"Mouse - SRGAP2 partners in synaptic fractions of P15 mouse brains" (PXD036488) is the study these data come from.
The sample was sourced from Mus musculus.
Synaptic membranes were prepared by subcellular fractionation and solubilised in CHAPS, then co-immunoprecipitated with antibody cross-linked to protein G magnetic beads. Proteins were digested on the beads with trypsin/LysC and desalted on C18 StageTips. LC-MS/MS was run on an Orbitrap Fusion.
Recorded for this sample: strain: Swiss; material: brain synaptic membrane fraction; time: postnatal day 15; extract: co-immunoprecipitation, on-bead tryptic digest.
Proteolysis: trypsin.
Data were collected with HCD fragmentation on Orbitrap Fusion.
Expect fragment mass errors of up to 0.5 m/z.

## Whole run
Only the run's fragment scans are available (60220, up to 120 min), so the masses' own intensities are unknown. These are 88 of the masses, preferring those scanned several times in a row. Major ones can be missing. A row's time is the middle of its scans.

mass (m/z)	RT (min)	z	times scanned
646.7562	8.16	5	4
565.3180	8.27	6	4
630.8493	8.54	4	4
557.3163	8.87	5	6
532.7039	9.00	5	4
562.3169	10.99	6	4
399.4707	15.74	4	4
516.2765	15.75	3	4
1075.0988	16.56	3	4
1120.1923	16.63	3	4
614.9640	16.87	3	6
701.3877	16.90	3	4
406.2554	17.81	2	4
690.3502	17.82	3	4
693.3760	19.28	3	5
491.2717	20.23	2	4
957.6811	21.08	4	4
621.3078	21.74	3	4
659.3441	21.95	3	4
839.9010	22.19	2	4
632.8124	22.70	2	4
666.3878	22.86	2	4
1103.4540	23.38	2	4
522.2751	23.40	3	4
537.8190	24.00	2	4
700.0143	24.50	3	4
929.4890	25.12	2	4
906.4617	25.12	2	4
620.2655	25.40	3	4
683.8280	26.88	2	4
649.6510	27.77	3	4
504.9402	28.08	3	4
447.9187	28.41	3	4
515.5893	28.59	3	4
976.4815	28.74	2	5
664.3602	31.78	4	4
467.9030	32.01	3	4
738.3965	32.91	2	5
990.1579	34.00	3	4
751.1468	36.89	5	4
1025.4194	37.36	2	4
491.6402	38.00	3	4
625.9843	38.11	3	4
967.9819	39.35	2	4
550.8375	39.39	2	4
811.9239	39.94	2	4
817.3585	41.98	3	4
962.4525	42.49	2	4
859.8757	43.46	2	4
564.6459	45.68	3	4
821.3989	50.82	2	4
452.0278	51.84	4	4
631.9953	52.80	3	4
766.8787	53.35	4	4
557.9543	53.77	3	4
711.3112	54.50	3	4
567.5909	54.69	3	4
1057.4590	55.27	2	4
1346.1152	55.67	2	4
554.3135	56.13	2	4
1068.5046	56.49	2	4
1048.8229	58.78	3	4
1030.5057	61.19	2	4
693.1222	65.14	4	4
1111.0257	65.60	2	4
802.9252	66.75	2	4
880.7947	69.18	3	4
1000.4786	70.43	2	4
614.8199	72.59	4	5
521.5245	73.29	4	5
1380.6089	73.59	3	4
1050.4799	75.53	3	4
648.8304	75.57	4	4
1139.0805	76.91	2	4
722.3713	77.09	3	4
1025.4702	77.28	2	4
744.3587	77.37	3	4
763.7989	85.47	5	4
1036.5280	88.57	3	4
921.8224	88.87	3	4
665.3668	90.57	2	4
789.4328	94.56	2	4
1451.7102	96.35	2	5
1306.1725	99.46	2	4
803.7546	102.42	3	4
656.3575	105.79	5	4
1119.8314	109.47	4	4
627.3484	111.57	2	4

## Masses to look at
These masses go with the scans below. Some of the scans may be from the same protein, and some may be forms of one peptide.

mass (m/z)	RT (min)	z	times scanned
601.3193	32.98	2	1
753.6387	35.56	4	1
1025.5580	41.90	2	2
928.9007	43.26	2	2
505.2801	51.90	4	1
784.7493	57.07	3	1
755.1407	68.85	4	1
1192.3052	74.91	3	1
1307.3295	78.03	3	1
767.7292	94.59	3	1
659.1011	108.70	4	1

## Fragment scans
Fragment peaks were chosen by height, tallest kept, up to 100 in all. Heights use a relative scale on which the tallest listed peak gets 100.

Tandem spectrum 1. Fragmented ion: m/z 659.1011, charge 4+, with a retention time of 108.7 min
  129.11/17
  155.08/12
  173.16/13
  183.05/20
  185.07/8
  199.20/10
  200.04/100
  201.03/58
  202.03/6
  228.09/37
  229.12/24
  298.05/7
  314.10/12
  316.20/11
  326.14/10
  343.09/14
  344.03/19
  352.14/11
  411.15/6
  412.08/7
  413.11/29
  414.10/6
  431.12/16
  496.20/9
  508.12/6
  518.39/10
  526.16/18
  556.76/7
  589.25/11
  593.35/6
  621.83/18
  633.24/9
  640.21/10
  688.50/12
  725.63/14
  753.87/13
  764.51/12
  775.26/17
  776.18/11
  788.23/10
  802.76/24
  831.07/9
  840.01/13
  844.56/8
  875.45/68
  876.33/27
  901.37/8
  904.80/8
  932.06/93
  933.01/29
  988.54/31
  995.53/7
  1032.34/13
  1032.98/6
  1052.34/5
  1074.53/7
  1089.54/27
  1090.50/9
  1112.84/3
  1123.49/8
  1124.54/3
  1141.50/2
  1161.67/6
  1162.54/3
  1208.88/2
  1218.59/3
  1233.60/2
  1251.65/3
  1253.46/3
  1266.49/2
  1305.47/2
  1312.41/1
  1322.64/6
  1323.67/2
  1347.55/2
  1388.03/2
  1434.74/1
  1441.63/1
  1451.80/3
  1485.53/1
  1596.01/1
Peak assignments: y1-H2O at 129.11; a2 at 200.04; b2 at 228.09; b3-NH3 at 326.14; b3 at 343.09; y4 at 518.39; y5 at 589.25; y16 3+ at 621.83; b6-H2O at 640.21; y18 3+ at 688.50; y20 3+ at 764.51; y13 2+ at 775.26; y21 3+ at 802.76; y14 2+ at 840.01; y15 2+ at 875.45; y16 2+ at 932.06; y17 2+ at 988.54; y18 2+ at 1032.34; y19 2+ at 1089.54; y9 at 1123.49; y9 M+1 at 1124.54; y10-H2O at 1233.60; y10 at 1251.65; y11 at 1322.64; y11 M+1 at 1323.67
Proposed peptide: NLDLDSIIAEVKAQYEEIAQRSK
Estimated confidence: 0.99

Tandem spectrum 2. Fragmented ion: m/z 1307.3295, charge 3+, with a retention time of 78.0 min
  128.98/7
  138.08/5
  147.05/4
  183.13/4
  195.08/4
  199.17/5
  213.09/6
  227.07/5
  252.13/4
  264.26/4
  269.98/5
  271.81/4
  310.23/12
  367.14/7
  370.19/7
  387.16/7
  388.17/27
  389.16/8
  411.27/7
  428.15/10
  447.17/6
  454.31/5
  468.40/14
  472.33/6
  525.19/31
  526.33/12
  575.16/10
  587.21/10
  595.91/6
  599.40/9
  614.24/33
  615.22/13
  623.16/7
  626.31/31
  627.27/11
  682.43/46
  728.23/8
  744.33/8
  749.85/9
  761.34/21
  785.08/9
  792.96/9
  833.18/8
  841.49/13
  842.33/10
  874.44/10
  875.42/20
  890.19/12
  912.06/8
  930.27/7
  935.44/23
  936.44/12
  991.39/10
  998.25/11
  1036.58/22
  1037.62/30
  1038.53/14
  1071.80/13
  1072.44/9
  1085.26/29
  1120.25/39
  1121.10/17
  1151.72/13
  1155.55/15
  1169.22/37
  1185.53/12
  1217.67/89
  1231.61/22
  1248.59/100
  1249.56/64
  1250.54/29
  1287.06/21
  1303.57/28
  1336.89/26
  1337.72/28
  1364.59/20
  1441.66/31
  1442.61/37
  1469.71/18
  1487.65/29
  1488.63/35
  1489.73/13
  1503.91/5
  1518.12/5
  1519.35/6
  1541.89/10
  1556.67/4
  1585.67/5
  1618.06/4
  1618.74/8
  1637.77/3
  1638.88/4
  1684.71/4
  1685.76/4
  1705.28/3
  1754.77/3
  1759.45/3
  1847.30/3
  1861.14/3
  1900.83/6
Peak assignments: y1-H2O at 128.98; y1 at 147.05; a2 at 183.13; y4-NH3 at 411.27; y4 at 428.15; y9 2+ at 468.40; y5 at 525.19; y5 M+1 at 526.33; y6 at 626.31; y6 M+1 at 627.27; b14 2+ at 744.33; b15 2+ at 792.96; b16 2+ at 841.49; y17 2+ at 875.42; b17 2+ at 890.19; y9 at 935.44; y9 M+1 at 936.44; y10 at 1036.58; b20 2+ at 1037.62; y21 2+ at 1071.80; y22 2+ at 1120.25; b22 2+ or y34 3+ at 1151.72; y12-NH3 at 1231.61; y12 at 1248.59; y12 M+1 at 1249.56; b25 2+ at 1287.06; b12 at 1303.57; b26 2+ at 1336.89; b28 2+ at 1442.61; b14-H2O at 1469.71; b14 at 1487.65; b30 2+ at 1541.89; a15 at 1556.67; y16 at 1618.74
Proposed peptide: IPQEPRPSPEGDPSPPPPPTPMSALVPDTPPDTPPALK
Estimated confidence: 0.99

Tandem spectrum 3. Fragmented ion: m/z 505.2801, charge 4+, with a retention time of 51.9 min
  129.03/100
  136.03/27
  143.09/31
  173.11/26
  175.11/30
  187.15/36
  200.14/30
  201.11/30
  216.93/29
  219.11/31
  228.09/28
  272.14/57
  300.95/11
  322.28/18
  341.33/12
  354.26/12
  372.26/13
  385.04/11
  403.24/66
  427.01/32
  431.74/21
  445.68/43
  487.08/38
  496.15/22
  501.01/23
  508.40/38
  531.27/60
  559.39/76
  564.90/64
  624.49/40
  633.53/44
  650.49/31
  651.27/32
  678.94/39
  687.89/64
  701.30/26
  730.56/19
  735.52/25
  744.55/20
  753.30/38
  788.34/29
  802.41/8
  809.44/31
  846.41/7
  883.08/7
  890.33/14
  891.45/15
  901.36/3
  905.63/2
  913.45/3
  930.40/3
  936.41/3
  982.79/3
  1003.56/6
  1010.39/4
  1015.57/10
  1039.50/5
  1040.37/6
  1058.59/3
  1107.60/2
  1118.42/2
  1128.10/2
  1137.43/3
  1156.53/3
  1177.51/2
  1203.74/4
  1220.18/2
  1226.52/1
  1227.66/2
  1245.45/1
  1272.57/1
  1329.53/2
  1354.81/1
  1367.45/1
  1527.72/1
Peak assignments: y1 at 175.11; y2 at 272.14; y3 at 403.24; b8 2+ at 445.68; b4 at 496.15; parent-H2O 4+ at 501.01; y9 2+ at 508.40; y4 at 531.27; b10 2+ at 559.39; y10 2+ at 564.90; y11 2+ at 633.53; b12-H2O 2+ at 650.49; b13-H2O 2+ at 678.94; b13 2+ at 687.89; y6 at 701.30; b14-H2O 2+ at 735.52; b14 2+ at 744.55; b7 at 753.30; y7 at 788.34; b8 at 890.33; y8 at 901.36; b17-H2O 2+ at 913.45; b9 at 1003.56; y9 at 1015.57
Proposed peptide: (pyro)-QIDRGVTHLNISGLKMPR
Estimated confidence: 0.99

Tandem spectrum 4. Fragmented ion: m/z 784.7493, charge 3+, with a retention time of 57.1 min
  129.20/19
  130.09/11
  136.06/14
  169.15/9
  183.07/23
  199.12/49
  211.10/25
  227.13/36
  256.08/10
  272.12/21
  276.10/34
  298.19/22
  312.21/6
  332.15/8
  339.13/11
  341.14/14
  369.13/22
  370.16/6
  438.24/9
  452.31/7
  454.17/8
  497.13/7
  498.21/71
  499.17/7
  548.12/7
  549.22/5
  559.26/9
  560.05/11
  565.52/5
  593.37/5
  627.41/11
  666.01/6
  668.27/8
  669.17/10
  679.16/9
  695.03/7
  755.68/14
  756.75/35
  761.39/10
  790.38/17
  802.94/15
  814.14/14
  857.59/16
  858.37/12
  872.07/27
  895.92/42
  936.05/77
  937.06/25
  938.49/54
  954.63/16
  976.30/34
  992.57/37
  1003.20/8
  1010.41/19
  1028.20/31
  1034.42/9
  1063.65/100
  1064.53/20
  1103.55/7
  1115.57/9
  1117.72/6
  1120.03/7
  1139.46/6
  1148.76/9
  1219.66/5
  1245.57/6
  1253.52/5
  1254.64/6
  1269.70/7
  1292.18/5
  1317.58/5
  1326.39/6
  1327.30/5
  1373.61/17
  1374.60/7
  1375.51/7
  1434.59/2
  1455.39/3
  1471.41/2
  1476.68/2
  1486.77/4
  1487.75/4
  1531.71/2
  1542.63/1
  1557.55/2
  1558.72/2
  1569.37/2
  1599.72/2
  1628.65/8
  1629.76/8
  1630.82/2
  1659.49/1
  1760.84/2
Peak assignments: immonium Y at 136.06; a2 at 199.12; b2 at 227.13; y2 at 272.12; b3 at 298.19; a4 at 341.14; b4 at 369.13; b4 M+1 at 370.16; y4 at 498.21; y4 M+1 at 499.17; y14 2+ at 790.38; y15 2+ at 872.07; y17 2+ at 936.05; b19 2+ at 976.30; y18 2+ at 992.57; y9 at 1010.41; y19 2+ at 1028.20; y20 2+ at 1063.65; y21 2+ at 1120.03
Proposed peptide: LIAALGAYTAQRLPGENDPEPR
Estimated confidence: 0.99

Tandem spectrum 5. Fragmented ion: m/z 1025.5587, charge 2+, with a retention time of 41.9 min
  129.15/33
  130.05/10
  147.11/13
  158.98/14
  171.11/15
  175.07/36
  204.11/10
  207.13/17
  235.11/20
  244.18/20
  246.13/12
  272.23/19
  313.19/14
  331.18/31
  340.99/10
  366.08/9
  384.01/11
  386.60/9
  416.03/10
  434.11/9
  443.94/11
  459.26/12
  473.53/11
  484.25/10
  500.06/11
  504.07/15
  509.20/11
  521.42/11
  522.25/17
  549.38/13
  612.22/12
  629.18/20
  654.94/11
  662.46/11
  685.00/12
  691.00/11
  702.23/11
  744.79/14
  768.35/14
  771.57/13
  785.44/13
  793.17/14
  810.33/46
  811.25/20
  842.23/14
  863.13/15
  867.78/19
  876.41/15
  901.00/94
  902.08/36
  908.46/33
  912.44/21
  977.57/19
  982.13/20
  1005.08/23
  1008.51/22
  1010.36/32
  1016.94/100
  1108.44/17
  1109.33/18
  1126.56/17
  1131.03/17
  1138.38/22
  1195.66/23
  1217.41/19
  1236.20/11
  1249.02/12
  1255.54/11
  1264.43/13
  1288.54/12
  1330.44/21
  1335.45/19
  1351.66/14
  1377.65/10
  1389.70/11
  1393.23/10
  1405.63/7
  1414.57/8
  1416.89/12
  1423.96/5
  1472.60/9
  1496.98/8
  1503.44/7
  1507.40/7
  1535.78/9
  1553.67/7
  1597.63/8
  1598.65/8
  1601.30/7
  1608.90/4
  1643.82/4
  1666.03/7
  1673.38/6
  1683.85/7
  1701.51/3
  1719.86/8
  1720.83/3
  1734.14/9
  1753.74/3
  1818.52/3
Peak assignments: b2 at 158.98; y1 at 175.07; y2-H2O at 313.19; y2 at 331.18; b5-H2O at 416.03; b5 at 434.11; b6 at 549.38; b7 at 662.46; b9-H2O at 842.23; parent-H2O 2+ at 1016.94; b14 at 1330.44; b17 at 1719.86; b17 M+1 at 1720.83
Proposed peptide: ASGFADIPTGKTSPYILRR
Estimated confidence: 0.60
Other contenders: something else [0.40]

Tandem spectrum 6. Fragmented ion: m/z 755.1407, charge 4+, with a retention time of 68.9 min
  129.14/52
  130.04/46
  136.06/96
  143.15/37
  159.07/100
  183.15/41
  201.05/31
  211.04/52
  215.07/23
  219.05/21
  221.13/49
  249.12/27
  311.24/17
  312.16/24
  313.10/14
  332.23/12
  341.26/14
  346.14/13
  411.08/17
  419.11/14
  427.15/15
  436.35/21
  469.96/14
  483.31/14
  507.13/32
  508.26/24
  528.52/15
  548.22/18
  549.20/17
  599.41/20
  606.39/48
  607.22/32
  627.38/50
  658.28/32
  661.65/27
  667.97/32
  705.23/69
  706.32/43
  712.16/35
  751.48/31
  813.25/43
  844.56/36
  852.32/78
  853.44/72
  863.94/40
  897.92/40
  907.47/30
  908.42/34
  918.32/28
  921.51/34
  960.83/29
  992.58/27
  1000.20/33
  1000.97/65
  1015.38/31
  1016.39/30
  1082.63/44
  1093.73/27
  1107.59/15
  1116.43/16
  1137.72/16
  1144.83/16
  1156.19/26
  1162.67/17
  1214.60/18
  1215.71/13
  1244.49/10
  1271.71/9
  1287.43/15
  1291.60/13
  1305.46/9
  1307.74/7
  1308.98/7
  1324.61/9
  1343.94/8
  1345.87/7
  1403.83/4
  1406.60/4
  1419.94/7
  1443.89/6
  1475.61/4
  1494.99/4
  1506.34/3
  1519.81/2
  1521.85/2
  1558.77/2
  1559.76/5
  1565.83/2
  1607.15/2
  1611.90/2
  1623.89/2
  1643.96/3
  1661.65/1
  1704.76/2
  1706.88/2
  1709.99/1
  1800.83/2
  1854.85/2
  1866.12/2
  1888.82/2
Peak assignments: y1-H2O at 129.14; immonium Y at 136.06; immonium W at 159.07; b7 2+ or y4-NH3 at 419.11; y4 at 436.35; y5 at 507.13; y6 at 606.39; y11 2+ at 658.28; y7 at 705.23; y8 at 852.32; b15 2+ at 907.47; b16 2+ at 1000.97; y9 at 1015.38; b10 at 1214.60; b10 M+1 at 1215.71; b11-H2O at 1324.61; y13 at 1559.76; y15 at 1800.83
Proposed peptide: IRKPNDIETFKIEDNWYFVVADSSK with an M+3 precursor
Estimated confidence: 0.95

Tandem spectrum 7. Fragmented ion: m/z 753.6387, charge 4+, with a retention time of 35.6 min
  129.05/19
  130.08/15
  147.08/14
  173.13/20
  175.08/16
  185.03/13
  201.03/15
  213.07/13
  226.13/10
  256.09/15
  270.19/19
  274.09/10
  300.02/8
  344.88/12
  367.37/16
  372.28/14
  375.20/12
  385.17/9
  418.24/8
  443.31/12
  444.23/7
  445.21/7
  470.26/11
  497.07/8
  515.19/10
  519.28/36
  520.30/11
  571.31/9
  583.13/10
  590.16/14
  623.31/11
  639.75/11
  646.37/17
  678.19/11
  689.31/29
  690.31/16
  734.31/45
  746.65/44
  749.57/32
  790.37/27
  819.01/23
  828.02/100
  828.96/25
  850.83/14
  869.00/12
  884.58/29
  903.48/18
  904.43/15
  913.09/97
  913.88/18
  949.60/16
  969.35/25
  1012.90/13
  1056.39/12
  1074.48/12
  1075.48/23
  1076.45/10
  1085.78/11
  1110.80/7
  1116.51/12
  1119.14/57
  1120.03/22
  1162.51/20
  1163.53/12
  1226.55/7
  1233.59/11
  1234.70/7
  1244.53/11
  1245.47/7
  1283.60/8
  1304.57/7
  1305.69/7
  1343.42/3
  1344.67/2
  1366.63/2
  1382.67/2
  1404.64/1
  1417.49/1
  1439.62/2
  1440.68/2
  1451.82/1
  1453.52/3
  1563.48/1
Peak assignments: y1-H2O at 129.05; y1 at 147.08; b2 at 175.08; b3-H2O at 270.19; y3 at 372.28; b4 at 375.20; a5 at 418.24; y4 at 443.31; b6-H2O at 515.19; y5 at 571.31; y17 3+ at 590.16; b7 at 646.37; y22 3+ at 746.65; parent-H2O 4+ at 749.57; y16-H2O 2+ at 819.01; y16 2+ at 828.02; y17 2+ at 884.58; y18 2+ at 913.09; y19 2+ or b10-H2O at 969.35; y20 2+ at 1012.90; b11-H2O at 1056.39; b11 at 1074.48; y22 2+ at 1119.14; b13-H2O at 1226.55; b13 at 1244.53; b13 M+1 at 1245.47; y25 2+ at 1283.60; y13 at 1439.62; y13 M+1 at 1440.68
Proposed peptide: SSLSASLEPDSLGLGSANSSQDSLHKAPKK
Estimated confidence: 0.98

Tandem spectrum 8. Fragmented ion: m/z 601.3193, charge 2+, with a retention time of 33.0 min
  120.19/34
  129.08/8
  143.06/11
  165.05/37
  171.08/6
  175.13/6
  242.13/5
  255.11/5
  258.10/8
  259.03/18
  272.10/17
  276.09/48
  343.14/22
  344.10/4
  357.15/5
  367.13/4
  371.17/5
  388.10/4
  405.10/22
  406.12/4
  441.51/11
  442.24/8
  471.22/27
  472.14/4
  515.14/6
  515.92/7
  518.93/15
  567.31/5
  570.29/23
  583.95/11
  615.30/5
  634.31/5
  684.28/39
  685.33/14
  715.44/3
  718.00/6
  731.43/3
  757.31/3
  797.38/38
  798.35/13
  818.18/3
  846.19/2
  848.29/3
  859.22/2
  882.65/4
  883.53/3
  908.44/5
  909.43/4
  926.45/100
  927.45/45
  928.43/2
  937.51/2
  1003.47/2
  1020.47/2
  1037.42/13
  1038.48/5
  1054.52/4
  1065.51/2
Peak assignments: y1 at 175.13; y2-NH3 at 255.11; b2-H2O at 258.10; b2-NH3 at 259.03; y2 at 272.10; b2 at 276.09; y3 at 343.14; b3-NH3 at 388.10; b3 at 405.10; b3 M+1 at 406.12; y4 at 471.22; y4 M+1 at 472.14; y9-H2O 2+ at 518.93; y5 at 570.29; b5-NH3 at 615.30; y6 at 684.28; y6 M+1 at 685.33; b6 at 731.43; y7 at 797.38; y7 M+1 at 798.35; y8-H2O at 908.44; y8 at 926.45; y8 M+1 at 927.45; y9-NH3 at 1037.42; y9-NH3 M+1 at 1038.48; y9 at 1054.52
Proposed peptide: FQELNVQAPR
Estimated confidence: 0.99

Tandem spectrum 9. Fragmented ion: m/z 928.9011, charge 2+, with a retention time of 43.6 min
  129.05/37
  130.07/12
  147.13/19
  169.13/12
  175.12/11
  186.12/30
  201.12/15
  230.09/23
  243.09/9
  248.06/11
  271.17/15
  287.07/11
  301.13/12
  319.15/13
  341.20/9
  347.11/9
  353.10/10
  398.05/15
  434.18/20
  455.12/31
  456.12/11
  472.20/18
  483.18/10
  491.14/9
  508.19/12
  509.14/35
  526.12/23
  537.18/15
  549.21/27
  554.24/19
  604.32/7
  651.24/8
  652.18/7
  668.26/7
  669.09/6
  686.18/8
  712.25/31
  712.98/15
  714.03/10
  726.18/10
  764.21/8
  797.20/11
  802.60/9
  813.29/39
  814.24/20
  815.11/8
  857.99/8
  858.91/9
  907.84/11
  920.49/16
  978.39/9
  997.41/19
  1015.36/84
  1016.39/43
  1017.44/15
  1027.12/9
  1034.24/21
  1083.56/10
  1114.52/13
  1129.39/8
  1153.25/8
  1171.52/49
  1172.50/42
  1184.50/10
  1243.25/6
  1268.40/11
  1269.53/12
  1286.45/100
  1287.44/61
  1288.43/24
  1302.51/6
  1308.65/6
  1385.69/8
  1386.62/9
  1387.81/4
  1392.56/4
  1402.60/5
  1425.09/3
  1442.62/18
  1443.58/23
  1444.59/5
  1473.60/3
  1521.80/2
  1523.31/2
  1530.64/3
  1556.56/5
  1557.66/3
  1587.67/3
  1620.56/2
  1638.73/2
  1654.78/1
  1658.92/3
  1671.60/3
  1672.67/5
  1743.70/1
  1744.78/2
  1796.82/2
Peak assignments: y1 at 175.12; y4-H2O at 537.18; y10 at 1171.52; y10 M+1 at 1172.50; y11 at 1268.40; b12 at 1302.51; a15 at 1654.78; y14 at 1658.92
Proposed peptide: TPENFPDAGLEMNYCR
Estimated confidence: 0.90

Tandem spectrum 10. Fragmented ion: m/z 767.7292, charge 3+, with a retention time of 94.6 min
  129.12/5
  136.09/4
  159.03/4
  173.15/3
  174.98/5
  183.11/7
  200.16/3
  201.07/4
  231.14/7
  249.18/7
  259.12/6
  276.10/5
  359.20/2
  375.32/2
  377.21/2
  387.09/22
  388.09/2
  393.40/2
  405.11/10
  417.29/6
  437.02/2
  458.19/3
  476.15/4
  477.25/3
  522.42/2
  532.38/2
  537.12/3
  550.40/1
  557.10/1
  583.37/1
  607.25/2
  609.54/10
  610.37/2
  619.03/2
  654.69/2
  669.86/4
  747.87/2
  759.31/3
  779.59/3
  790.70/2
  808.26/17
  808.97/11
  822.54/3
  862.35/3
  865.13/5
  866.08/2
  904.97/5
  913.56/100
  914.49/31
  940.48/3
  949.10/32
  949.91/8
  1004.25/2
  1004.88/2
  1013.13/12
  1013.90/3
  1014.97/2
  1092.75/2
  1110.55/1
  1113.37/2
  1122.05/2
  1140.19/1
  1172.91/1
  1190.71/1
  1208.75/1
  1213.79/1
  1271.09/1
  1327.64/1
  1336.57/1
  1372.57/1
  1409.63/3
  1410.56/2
Peak assignments: y1 at 174.98; a2 at 249.18; b2-H2O at 259.12; b3-H2O at 387.09; b3 at 405.11; y3 at 417.29; b4-H2O at 458.19; b4 at 476.15; y10 2+ at 607.25; y16 3+ at 609.54; y14 2+ at 808.26; y15 2+ at 865.13; y16 2+ at 913.56; y17 2+ at 949.10; y18 2+ at 1013.13
Proposed peptide: EFQAPIGSEEGLRLLEDLER
Estimated confidence: 0.99

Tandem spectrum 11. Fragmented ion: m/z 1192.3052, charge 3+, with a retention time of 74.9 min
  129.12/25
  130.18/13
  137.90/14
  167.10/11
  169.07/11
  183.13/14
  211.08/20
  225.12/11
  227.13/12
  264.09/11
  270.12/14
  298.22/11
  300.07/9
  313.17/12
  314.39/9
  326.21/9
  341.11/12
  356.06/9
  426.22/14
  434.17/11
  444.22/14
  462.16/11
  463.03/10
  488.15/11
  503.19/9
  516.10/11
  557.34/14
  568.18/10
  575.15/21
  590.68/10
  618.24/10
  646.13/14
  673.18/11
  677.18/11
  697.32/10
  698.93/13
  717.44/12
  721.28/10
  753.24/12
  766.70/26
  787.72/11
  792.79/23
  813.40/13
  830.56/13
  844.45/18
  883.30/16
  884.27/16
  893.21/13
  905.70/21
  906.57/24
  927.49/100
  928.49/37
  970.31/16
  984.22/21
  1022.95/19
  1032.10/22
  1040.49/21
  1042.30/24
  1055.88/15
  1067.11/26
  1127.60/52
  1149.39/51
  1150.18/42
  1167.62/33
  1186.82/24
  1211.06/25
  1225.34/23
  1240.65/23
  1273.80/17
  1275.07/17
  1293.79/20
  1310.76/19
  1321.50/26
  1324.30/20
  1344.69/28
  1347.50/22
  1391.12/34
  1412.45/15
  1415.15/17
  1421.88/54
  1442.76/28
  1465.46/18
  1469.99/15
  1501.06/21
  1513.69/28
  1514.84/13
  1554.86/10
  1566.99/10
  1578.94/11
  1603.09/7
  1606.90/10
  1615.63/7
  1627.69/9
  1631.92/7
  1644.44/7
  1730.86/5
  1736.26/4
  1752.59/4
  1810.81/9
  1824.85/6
Peak assignments: y2-H2O at 270.12; a5 at 434.17; b5-H2O at 444.22; b5 at 462.16; b6-H2O at 557.34; y6 at 717.44; y7-NH3 or b9-NH3 at 813.40; y8 at 927.49; y8 M+1 at 928.49; y9 at 1040.49; b22 2+ at 1067.11; y10 at 1127.60; b12 at 1167.62; y11 at 1240.65; y27 2+ at 1421.88; y13 at 1442.76; y28 2+ or b30 2+ at 1465.46; y29 2+ at 1501.06; y14 at 1513.69; y14 M+1 at 1514.84; b33 2+ at 1644.44; y17 at 1810.81
Proposed peptide: SSSSLLASPSHIAAKEPTPSIASDISLPIATQELR
Estimated confidence: 0.99

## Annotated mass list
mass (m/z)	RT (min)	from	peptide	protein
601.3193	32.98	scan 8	FQELNVQAPR	Lgi1
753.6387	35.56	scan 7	SSLSASLEPDSLGLGSANSSQDSLHKAPKK	Ppfia2
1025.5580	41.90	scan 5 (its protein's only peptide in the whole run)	ASGFADIPTGKTSPYILRR (uncertain)	Cenpf, if the peptide is right (rests on one peptide)
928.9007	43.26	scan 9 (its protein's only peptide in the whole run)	TPENFPDAGLEMNYCR	Plg (rests on one peptide)
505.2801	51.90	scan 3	(pyro)-QIDRGVTHLNISGLKMPR	Lrp1
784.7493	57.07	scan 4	LIAALGAYTAQRLPGENDPEPR	Ptprn2
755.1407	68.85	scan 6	IRKPNDIETFKIEDNWYFVVADSSK with an M+3 precursor	Lgi1
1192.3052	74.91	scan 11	SSSSLLASPSHIAAKEPTPSIASDISLPIATQELR	Esyt2
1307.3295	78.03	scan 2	IPQEPRPSPEGDPSPPPPPTPMSALVPDTPPDTPPALK	Map7d1
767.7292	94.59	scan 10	EFQAPIGSEEGLRLLEDLER	Exd2
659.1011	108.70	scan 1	NLDLDSIIAEVKAQYEEIAQRSK	KRT2 of Homo sapiens (or a close relative), a contaminant

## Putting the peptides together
- Scans 6 and 8: 2 peptides of Leucine-rich glioma-inactivated protein 1 (Lgi1, Q9JIA1). These scans cover residues 329-353 and 514-523 of its 557 residues.